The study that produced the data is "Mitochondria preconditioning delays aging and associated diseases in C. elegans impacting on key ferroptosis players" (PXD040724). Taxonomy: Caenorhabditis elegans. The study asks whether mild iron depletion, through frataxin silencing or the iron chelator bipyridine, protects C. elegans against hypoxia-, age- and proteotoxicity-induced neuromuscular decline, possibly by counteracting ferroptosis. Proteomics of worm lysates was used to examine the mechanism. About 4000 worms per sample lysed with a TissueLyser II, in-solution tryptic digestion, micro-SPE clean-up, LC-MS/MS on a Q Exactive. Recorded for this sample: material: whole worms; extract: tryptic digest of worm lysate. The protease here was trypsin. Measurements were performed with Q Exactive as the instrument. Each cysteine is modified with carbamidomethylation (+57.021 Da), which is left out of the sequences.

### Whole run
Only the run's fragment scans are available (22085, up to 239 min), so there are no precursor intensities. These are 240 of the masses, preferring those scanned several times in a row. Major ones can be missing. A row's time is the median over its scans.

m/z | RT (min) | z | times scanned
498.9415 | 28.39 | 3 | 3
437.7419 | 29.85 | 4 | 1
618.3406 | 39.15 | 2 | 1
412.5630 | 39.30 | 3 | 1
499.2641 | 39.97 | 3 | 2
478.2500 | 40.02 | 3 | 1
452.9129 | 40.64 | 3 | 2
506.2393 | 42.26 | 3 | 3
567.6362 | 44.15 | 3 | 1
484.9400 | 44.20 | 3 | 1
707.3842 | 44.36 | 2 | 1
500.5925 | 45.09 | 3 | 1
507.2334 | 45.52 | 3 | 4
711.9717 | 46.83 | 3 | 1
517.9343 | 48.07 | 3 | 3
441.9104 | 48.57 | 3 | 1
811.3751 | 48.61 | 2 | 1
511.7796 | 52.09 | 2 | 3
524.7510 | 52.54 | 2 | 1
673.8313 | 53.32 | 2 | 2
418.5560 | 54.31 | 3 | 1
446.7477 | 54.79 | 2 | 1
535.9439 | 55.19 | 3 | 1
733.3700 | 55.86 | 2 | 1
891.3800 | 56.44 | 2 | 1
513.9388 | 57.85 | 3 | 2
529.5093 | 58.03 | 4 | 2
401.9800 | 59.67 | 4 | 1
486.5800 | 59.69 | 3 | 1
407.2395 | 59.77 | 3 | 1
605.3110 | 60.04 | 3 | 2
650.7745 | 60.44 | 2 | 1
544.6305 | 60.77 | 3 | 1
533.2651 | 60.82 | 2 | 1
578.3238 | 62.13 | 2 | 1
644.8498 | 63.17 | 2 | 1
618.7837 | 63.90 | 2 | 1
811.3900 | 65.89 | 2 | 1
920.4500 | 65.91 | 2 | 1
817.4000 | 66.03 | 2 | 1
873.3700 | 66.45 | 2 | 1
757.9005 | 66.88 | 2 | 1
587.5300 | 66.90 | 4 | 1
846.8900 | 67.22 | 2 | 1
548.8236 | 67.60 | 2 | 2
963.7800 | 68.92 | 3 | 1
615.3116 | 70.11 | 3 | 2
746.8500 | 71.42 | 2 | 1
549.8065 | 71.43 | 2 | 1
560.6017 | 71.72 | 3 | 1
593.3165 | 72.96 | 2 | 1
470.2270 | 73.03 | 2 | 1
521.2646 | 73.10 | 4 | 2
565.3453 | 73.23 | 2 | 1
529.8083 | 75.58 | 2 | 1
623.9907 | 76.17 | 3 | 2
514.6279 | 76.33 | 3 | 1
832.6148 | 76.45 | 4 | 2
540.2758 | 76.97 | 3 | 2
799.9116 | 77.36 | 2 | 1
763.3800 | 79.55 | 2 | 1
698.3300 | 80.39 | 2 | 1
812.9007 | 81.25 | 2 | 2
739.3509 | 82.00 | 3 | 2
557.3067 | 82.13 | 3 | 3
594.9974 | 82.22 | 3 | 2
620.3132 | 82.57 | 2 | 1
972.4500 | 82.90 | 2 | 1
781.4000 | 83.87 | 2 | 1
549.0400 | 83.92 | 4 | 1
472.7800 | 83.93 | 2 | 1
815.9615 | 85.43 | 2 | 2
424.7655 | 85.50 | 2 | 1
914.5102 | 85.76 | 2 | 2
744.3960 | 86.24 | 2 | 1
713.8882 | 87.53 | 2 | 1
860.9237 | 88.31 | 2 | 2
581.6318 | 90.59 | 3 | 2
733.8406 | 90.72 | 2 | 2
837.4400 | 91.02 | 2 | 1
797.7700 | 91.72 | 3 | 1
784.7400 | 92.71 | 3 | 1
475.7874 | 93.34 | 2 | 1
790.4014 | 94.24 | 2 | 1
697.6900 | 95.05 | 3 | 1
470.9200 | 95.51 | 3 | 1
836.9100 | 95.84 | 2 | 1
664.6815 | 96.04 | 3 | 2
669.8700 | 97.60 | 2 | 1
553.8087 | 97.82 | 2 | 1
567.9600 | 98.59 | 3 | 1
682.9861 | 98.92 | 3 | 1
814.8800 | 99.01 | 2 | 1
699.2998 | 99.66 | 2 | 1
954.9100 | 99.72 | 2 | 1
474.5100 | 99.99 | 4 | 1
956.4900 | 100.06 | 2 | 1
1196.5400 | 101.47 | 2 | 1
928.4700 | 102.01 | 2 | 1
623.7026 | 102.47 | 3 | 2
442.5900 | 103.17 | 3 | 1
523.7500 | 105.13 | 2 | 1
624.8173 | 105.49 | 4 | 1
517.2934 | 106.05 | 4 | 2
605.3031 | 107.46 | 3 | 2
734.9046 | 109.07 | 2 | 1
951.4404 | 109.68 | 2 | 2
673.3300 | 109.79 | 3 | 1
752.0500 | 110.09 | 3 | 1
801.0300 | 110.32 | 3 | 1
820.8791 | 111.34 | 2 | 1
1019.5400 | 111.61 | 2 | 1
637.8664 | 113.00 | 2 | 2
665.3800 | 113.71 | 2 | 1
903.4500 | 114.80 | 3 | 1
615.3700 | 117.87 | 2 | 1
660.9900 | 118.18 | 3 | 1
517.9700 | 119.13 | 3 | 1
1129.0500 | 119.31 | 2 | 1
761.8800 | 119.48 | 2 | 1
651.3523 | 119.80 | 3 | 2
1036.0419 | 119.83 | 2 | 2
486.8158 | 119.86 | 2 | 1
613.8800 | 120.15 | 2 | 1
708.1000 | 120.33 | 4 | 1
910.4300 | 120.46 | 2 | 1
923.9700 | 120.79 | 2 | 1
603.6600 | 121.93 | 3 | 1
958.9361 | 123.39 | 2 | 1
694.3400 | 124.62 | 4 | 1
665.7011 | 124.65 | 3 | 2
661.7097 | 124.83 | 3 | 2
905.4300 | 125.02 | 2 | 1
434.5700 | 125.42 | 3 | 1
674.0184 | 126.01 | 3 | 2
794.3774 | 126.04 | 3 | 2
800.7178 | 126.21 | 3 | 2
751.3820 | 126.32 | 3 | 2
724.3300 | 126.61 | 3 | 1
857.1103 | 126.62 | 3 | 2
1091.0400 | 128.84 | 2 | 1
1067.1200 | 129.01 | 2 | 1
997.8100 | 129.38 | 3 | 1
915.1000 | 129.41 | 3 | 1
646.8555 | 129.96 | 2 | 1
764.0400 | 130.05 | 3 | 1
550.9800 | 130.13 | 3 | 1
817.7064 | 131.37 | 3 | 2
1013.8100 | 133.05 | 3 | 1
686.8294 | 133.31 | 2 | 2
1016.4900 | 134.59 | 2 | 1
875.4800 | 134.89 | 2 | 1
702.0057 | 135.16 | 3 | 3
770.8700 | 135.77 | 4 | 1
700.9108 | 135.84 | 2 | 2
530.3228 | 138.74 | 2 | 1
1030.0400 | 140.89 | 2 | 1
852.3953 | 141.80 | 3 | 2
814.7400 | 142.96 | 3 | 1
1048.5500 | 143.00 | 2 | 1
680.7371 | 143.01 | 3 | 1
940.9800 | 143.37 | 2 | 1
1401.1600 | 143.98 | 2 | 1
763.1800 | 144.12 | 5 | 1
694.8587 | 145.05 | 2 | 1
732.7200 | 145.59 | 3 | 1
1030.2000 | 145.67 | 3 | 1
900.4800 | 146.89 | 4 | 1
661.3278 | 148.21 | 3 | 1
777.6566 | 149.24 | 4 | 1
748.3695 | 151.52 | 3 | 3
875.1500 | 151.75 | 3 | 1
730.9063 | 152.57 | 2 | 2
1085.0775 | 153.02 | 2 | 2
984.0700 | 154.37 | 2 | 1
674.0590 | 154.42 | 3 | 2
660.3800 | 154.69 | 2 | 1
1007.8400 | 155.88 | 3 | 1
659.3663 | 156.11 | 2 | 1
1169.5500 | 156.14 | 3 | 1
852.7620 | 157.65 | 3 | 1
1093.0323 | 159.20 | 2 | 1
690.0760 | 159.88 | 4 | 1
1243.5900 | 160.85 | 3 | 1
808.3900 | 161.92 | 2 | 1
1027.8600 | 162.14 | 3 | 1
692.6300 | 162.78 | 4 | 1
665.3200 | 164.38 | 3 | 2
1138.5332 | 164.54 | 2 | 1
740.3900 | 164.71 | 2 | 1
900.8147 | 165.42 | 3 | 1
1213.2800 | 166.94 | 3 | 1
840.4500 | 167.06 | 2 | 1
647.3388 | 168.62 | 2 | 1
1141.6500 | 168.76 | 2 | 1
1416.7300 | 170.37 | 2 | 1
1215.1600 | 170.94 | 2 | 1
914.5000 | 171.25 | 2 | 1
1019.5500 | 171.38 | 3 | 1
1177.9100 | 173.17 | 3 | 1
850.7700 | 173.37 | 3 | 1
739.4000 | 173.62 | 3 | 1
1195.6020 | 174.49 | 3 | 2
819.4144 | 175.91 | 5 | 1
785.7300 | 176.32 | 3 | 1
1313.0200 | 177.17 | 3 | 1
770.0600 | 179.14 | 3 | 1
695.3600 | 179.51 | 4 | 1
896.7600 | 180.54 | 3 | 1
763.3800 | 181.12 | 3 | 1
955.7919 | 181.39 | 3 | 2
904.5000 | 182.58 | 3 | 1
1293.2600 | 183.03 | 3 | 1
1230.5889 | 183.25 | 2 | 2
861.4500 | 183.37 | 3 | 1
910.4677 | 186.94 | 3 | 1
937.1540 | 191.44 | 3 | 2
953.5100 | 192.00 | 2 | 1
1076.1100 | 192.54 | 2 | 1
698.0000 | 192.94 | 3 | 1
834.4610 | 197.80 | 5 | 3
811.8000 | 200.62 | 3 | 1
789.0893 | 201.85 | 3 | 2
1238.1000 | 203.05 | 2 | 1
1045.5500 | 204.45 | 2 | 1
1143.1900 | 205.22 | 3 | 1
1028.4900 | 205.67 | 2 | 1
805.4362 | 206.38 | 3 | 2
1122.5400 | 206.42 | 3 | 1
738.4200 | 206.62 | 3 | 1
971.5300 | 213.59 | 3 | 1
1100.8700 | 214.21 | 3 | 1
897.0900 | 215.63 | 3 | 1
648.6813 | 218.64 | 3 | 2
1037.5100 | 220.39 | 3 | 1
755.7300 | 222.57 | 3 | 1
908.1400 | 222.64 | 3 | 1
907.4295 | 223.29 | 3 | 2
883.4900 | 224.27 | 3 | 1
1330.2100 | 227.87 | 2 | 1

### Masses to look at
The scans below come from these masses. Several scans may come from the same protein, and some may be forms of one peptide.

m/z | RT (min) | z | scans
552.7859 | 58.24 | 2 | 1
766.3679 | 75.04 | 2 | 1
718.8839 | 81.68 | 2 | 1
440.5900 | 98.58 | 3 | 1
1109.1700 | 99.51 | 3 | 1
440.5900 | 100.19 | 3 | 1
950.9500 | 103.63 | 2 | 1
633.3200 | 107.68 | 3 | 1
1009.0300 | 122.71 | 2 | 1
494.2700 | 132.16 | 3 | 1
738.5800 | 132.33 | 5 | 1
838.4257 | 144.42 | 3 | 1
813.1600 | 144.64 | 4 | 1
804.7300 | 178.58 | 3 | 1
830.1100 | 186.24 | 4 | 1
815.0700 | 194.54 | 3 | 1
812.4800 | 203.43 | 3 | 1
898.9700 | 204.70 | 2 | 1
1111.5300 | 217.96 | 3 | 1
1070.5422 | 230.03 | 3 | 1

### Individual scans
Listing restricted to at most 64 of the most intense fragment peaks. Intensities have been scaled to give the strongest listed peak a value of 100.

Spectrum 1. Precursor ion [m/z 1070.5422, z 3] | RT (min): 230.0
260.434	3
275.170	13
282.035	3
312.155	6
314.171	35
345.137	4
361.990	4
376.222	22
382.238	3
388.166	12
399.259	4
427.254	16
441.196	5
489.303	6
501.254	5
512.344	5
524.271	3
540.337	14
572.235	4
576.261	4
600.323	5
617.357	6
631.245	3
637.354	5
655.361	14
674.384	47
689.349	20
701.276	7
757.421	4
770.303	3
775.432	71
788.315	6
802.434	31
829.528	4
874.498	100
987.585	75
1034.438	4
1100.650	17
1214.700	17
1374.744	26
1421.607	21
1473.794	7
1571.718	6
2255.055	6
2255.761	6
Top candidate: LAELLDFPVDEMESFVCNLIVTGQITGAK - secure
Peak labels:
y3 +GAK	275.17
y4 +T	376.22
y5 +I	489.30
y6 +Q	617.36
y7 +G	674.38
y8 +T	775.43
y9 +V	874.50
y10 +I	987.59
y11 +L	1100.65
y12 +N	1214.70
y13 +C	1374.74
y14 +V	1473.79
b3 +LAE	314.17
b4 +L	427.25
b5 +L	540.34
b6 +D	655.36
b7 +F	802.43
y8-H2O	757.42
b6-H2O	637.35
b14-H2O	1571.72
a4	399.26
a5	512.34
int. PVD	312.16
int. CNL	388.17
int. PVDE	441.20
int. PVDEM	572.24
int. PVDEME	701.28

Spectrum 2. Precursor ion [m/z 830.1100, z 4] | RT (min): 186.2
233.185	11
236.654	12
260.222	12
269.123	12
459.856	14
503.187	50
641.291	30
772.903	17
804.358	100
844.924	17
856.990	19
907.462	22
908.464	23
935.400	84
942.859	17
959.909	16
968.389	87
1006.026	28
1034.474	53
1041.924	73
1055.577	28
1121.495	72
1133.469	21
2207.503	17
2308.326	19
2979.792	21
Top candidate: SHYDPSDVLCDHYMTNFLSVMYMFSEK picked at isotope +1 - probable
Peak labels:
y5	641.29
y6 +Y	804.36
y7 +M	935.40
y8 +V	1034.47
y9 +S	1121.50
b4	503.19
b16 2+	968.39
b17 2+ +F	1041.92
b19-NH3 2+	1133.47

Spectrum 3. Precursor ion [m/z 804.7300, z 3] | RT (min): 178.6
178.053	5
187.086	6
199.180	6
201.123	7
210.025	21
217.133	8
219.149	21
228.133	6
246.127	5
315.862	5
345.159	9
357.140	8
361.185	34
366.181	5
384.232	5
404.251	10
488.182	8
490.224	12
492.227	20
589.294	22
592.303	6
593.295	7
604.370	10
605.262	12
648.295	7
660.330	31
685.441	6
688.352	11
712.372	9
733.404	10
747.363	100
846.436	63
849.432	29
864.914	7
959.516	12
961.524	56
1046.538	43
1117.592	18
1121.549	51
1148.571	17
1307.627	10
Top candidate: FVNMVINDATWCIDESLSGLK - probable
Peak labels:
y4	404.25
y6 +SL	604.37
y7 +E	733.40
y9 +ID	961.52
y10 +C	1121.55
y11 +W	1307.63
b3 +FVN	361.19
b4 +M	492.23
a2	219.15
int. VNM	345.16

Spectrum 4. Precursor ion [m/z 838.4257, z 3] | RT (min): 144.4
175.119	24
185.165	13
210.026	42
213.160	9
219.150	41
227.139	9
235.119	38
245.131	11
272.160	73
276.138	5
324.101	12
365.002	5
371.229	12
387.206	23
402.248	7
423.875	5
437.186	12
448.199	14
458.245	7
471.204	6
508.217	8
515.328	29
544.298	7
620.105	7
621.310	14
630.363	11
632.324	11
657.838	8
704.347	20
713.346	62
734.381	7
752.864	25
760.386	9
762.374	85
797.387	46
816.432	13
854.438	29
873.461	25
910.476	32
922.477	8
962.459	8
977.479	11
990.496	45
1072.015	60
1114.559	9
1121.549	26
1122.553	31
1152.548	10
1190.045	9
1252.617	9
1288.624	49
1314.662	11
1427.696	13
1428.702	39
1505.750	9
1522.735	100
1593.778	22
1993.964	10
Top candidate: SAIVYCLLAPHTNEQWDLLNR - secure
Peak labels:
y1 +R	175.12
y3 +LN	402.25
y4 +L	515.33
y5 +D	630.36
y6 +W	816.43
y10	1288.62
y11 2+ +H	713.35
y12 +P	1522.74
y13 +A	1593.78
y13 2+	797.39
y15 2+ +LL	910.48
y16 2+ +C	990.50
y17 2+ +Y	1072.02
y18 2+ +V	1121.55
b3 +SAI	272.16
b4 +V	371.23
y11-H2O 2+	704.35
y12-H2O 2+	752.86
int. IV-CO	185.17
int. IV	213.16
int. PH	235.12
int. YC	324.10
int. CLL	387.21
int. YCL	437.19
int. CLLA	458.25

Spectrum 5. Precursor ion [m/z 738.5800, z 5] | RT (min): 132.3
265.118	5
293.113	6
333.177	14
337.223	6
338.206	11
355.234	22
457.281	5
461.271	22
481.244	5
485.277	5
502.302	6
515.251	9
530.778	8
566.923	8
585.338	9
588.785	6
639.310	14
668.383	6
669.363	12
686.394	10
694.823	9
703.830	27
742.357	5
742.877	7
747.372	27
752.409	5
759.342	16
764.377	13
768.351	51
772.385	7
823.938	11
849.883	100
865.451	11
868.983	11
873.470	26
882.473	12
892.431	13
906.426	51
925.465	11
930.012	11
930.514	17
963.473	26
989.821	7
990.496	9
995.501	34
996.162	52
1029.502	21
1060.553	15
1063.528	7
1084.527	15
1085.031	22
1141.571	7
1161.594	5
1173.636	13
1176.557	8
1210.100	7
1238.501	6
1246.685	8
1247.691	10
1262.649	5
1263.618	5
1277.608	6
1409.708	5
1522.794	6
Top candidate: unknown
Several fragments fit a peptide of similar m/z: QLLFTTPNLNQHISGVILYEETFHQSTDKGEK/5 at m/z 738.38, with y3 333.18, b3 355.23, y4 461.27, b4 502.30, y7 764.38, y8 892.43, y9 1029.50, y10 1176.56, y11 1277.61

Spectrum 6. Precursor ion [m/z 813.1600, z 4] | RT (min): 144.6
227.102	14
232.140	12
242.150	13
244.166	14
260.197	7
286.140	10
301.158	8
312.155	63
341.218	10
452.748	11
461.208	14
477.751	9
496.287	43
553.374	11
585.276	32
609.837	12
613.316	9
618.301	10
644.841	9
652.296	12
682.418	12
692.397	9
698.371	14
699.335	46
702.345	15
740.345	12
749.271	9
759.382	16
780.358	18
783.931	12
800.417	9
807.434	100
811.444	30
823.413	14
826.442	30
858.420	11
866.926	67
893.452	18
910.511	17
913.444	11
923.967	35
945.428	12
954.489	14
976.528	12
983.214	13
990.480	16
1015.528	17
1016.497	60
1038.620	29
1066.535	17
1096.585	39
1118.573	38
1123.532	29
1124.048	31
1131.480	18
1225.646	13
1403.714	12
Top candidate: REPIPVDPVDVGELSELDNLAHLAAHGGDGR picked at isotope +1 - secure
Peak labels:
y2 +GR	232.14
y5 +GGD	461.21
y8 +AAH	740.35
y10 +HL	990.48
y13 2+ +NLA	644.84
y14 2+ +D	702.35
y16 2+ +EL	823.41
y20 2+	1016.50
y22 2+ +DV	1123.53
b4	496.29
b6 +PV	692.40
b7 +D	807.43
b8 2+ +P	452.75
b10 +VD	1118.57
b13 +VGE	1403.71
b16 2+ +LSE	866.93
b16-NH3 2+	858.42
int. VGE	286.14
int. PVD	312.16

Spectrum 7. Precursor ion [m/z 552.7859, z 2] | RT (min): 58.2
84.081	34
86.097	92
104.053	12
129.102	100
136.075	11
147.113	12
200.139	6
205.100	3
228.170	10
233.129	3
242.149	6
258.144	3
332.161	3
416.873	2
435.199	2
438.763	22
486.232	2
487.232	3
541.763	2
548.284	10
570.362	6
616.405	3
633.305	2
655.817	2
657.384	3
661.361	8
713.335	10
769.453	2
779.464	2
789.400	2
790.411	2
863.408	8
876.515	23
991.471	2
Top candidate: IQEWICQK - probable
Peak labels:
y1 +K	147.11
y3 +CQ	435.20
y4 +I	548.28
y6 +EW	863.41
y7 +Q	991.47
b2 +IQ	242.15
y1-H2O	129.10
y2-NH3	258.14
y7-H2O 2+	487.23
imm(K-NH3)	84.08
imm(L/I)	86.10

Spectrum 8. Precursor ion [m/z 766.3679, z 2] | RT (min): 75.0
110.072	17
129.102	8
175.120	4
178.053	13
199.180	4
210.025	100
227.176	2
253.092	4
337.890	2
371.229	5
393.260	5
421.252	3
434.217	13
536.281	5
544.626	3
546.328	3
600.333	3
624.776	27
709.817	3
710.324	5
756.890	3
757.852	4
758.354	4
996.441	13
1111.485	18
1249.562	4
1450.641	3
Top candidate: IGLHDGNYLDVCR - secure
Peak labels:
y1 +R	175.12
y3 +VC	434.22
y8	996.44
y9 +D	1111.49
y10 2+ +H	624.78
y12 2+ +GL	709.82
b4	421.25
b5 +D	536.28
a4	393.26
p-NH3 2+	757.85
imm(H)	110.07
y12 2+ 13C	710.32
p-NH3 2+ 13C	758.35

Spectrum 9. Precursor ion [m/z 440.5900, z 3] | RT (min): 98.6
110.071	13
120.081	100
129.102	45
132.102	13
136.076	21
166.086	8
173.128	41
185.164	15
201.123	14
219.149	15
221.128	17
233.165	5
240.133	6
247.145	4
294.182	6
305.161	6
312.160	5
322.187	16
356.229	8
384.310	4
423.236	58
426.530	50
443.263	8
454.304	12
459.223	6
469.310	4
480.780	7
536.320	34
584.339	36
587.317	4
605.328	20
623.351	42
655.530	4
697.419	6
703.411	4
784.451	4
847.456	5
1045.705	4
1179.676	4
Top candidate: KQVLDISITFR - probable
Peak labels:
y2 +FR	322.19
y3 +T	423.24
y4 +I	536.32
y5 +S	623.35
b3 +KQV	356.23
b4 +L	469.31
b5 +D	584.34
b6 +I	697.42
b7 +S	784.45
y2-NH3	305.16
y5-H2O	605.33
b2-NH3	240.13
b2-H2O 2+	120.08
int. IS-CO	173.13
int. IS	201.12

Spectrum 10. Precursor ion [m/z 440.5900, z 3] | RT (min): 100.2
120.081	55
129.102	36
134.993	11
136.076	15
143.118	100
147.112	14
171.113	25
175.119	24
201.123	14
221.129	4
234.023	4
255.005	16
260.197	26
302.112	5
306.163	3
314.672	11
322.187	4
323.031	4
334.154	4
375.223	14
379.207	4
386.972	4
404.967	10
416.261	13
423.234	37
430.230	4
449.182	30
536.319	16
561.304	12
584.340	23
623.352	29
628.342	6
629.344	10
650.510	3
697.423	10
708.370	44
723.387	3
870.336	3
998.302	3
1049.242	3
Same precursor as scan 9, but 2 min later. The peaks in common include that scan's b5, b6, y2, y3, y4 and y5.
Top candidate: KQVLDISITFR - probable
Peak labels:
y1 +R	175.12
y2 +F	322.19
y3 +T	423.23
y4 +I	536.32
y5 +S	623.35
b5	584.34
b6 +I	697.42
b2-H2O 2+	120.08

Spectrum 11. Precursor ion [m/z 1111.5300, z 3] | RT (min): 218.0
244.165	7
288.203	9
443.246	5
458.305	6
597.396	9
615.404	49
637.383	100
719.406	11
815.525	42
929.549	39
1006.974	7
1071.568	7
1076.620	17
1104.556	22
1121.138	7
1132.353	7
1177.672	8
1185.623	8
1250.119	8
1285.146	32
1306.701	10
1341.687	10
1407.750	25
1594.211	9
Top candidate: TLVEYLASTDECDEDAITETFNPIFGILR - probable
Peak labels:
y2 +LR	288.20
y4 +GI	458.31
y7 +PIF	815.53
y8 +N	929.55
y9 +F	1076.62
y10 +T	1177.67
y11 +E	1306.70
y12 +T	1407.75
b4	443.25
b6 +YL	719.41

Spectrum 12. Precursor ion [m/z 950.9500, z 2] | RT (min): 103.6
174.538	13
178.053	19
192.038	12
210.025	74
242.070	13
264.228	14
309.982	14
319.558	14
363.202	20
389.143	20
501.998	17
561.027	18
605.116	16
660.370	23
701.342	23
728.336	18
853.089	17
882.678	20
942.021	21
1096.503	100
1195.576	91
Top candidate: EYNANIVFCEPTVTSR picked at isotope +1 - favoured; else EYNAN[Deamidated]IVFCEPTVTSR - outside chance
Peak labels (top candidate):
y3 +TSR	363.20
y6 +PTV	660.37
y9 +FCE	1096.50
y10 +V	1195.58
b3-H2O	389.14

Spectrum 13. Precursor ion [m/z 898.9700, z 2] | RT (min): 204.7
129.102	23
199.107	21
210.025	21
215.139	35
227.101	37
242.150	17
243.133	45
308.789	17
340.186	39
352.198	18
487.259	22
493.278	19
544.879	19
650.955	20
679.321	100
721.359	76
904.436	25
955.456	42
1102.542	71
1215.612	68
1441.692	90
Top candidate: ELIPELFYLPEMFR - probable
Peak labels:
y5	679.32
y7 +YL	955.46
y8 +F	1102.54
y9 +L	1215.61
y11 +PE	1441.69
y11 2+	721.36
b2 +EL	243.13
a2	215.14
int. PE-CO	199.11
int. PE	227.10
int. IPE	340.19

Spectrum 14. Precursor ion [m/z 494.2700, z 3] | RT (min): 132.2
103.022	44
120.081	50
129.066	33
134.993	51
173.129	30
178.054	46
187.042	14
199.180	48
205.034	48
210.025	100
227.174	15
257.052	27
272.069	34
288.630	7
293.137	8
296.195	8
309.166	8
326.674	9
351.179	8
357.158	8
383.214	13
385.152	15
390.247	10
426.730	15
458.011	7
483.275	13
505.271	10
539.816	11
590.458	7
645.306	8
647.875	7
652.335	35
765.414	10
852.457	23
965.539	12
Top candidate: ECILLSLFDSKR - probable
Peak labels:
y3 +SKR	390.25
y4 +D	505.27
y5 +F	652.34
y5 2+	326.67
y6 +L	765.41
y6 2+	383.21
y7 +S	852.46
y7 2+	426.73
y8 +L	965.54
y8 2+	483.28
y9 2+ +L	539.82
b2-H2O	272.07
b3-H2O	385.15
imm(F)	120.08

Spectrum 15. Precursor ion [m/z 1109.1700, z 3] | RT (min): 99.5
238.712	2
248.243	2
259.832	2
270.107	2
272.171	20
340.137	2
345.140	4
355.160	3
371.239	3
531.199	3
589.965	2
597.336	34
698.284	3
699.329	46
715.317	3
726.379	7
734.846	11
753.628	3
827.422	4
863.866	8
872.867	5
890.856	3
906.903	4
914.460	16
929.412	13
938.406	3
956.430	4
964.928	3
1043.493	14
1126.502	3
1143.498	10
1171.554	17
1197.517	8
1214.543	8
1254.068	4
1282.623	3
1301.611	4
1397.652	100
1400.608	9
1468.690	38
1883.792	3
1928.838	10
Top candidate: GNWGDQKDELAGETENIAPEGAESTEPEVPR - probable
Peak labels:
y2 +PR	272.17
y3 +V	371.24
y5 +PE	597.34
y6 +E	726.38
y7 +T	827.42
y8 +S	914.46
y9 +E	1043.49
y11 +GA	1171.55
y13 +PE	1397.65
y13 2+	699.33
y14 +A	1468.69
y14 2+	734.85
b10	1143.50
b11 +A	1214.54
b13 +GE	1400.61
b16 2+ +TEN	872.87
b17 2+ +I	929.41
b18 +A	1928.84
b18 2+	964.93
b3-H2O	340.14
b11-NH3	1197.52
b16-H2O 2+	863.87
b18-NH3 2+	956.43
int. TEN	345.14
int. APEG	355.16

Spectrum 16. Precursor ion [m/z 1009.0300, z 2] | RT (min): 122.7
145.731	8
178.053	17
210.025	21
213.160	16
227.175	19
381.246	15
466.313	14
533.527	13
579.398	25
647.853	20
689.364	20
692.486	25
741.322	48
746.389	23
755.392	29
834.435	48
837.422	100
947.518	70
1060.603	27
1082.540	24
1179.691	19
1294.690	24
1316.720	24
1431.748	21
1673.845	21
Top candidate: RPLVILCGGNVDTNYVIN - probable
Peak labels:
b4	466.31
b5 +I	579.40
b6 +L	692.49
b12	1294.69
b12 2+	647.85
b14 2+ +TN	755.39
b13-H2O 2+	689.36
b14-H2O 2+	746.39
Likely co-fragmented peptide: LLATSTDQQLIESSLATAR/2 at m/z 1009.54, with b2 227.18, y8 834.44, y9 947.52, y10 1060.60, y12 1316.72, y13 1431.75

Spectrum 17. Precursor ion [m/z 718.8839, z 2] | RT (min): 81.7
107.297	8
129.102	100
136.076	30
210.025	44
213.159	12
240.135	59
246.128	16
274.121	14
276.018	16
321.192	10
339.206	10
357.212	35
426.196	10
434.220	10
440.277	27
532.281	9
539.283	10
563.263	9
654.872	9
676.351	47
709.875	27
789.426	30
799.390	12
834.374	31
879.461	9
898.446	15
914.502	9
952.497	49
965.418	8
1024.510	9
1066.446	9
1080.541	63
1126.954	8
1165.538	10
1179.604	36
Top candidate: EKVQYLLEQMR - secure
Peak labels:
y3 +QMR	434.22
y4 +E	563.26
y5 +L	676.35
y6 +L	789.43
y7 +Y	952.50
y8 +Q	1080.54
y9 +V	1179.60
b3 +EKV	357.21
b2-H2O	240.14
b3-H2O	339.21
p-H2O 2+	709.88
imm(Y)	136.08

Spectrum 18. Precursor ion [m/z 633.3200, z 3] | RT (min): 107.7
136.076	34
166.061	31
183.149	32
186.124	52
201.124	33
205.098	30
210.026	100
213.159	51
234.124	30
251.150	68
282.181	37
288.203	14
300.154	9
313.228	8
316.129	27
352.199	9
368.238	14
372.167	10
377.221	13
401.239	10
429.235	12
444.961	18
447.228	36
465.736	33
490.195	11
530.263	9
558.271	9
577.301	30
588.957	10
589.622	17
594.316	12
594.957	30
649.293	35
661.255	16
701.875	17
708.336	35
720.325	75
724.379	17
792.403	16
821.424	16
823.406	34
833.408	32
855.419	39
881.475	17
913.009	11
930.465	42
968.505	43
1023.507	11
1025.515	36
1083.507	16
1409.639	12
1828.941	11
Top candidate: TMLHQLMLPLASDQGSR - probable
Peak labels:
y4	447.23
y6 +SD	649.29
y7 +A	720.33
y8 +L	833.41
y9 +P	930.47
y9 2+	465.74
b6	724.38
b7 +M	855.42
b8 +L	968.51
a2	205.10
int. PLA	282.18
Likely co-fragmented peptide: IHTDFEKGFIMAEVMK/3 at m/z 632.65, with b2 251.15, b3 352.20, y3 377.22, y5 577.30, y6 708.34, y7 821.42, y9 1025.52

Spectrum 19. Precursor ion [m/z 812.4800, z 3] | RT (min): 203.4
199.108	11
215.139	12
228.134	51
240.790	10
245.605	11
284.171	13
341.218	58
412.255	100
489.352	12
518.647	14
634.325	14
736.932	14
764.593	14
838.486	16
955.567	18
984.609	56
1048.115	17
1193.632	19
Top candidate: unidentified

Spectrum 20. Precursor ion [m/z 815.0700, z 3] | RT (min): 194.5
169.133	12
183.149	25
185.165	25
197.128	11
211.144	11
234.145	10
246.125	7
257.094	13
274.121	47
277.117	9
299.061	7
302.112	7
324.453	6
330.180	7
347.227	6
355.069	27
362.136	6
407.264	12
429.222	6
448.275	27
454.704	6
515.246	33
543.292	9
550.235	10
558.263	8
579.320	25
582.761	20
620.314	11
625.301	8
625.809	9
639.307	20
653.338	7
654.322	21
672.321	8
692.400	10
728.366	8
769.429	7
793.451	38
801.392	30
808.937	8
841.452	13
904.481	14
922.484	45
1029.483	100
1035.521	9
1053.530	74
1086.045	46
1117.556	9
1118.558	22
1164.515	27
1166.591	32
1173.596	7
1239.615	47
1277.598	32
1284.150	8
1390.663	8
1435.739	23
Top candidate: LCFEGQKWDLLMETIMTLSK - secure
Peak labels:
y2 +SK	234.15
y3 +L	347.23
y4 +T	448.28
y5 +M	579.32
y6 +I	692.40
y7 +T	793.45
y8 +E	922.48
y9 +M	1053.53
b2 +LC	274.12
b4 +FE	550.24
b9	1164.52
b9 2+	582.76
b10 +L	1277.60
b10 2+	639.31
b11 +L	1390.66
y8-H2O	904.48
y9-H2O	1035.52
a2	246.13
int. MET	362.14
int. KWDL	543.29
int. QKWD	558.26

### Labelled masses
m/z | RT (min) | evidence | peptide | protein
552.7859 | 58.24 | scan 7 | IQEWICQK | ufd-2
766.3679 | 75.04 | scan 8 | IGLHDGNYLDVCR | rpn-5
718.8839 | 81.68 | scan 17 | EKVQYLLEQMR | rpn-5
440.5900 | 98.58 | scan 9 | KQVLDISITFR | vig-1
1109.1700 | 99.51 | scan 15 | GNWGDQKDELAGETENIAPEGAESTEPEVPR | vig-1
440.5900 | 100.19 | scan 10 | KQVLDISITFR | vig-1
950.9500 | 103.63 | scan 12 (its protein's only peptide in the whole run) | EYNANIVFCEPTVTSR picked at isotope +1 (uncertain) | serr-1 (rests on one peptide)
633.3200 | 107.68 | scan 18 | TMLHQLMLPLASDQGSR | ufd-2
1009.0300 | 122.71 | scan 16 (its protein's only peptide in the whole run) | RPLVILCGGNVDTNYVIN | serr-1 (rests on one peptide)
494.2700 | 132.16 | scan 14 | ECILLSLFDSKR | sel-2
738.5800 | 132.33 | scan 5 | unknown | -
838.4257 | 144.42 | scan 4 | SAIVYCLLAPHTNEQWDLLNR | rpn-5
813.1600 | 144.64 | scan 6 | REPIPVDPVDVGELSELDNLAHLAAHGGDGR picked at isotope +1 | rpn-5
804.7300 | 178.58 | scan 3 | FVNMVINDATWCIDESLSGLK | ufd-2
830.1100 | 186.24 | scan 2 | SHYDPSDVLCDHYMTNFLSVMYMFSEK picked at isotope +1 | ufd-2
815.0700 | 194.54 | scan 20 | LCFEGQKWDLLMETIMTLSK | rpn-5
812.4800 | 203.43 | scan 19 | unknown | -
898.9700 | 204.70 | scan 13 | ELIPELFYLPEMFR | sel-2
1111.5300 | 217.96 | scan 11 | TLVEYLASTDECDEDAITETFNPIFGILR | ufd-2
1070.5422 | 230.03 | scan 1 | LAELLDFPVDEMESFVCNLIVTGQITGAK | rpn-5

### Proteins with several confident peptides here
- Scans 1, 4, 6, 8, 17 and 20: 6 peptides of PCI domain-containing protein (rpn-5, Q19324). These scans cover residues 5-35, 95-114, 203-213, 258-270, 294-314 and 404-432 of its 490 residues.
- Scans 2, 3, 7, 11 and 18: 5 peptides of Ubiquitin conjugation factor E4 ufd-2 (ufd-2, Q09349). These scans cover residues 187-215, 333-349, 369-395, 708-728 and 972-979 of its 984 residues.
- Scans 9, 10 and 15: 2 peptides of Hyaluronan/mRNA-binding protein domain-containing protein (vig-1, H2KYR1). These scans cover residues 203-233 and 310-320 of its 378 residues.
- Scans 12 and 16: 2 peptides of Serine racemase (serr-1, Q93968). These scans cover residues 116-131 and 300-317 of its 317 residues.
- Scans 13 and 14: 2 peptides of Putative neurobeachin homolog (sel-2, Q19317). These scans cover residues 1976-1989 and 2379-2390 of its 2507 residues.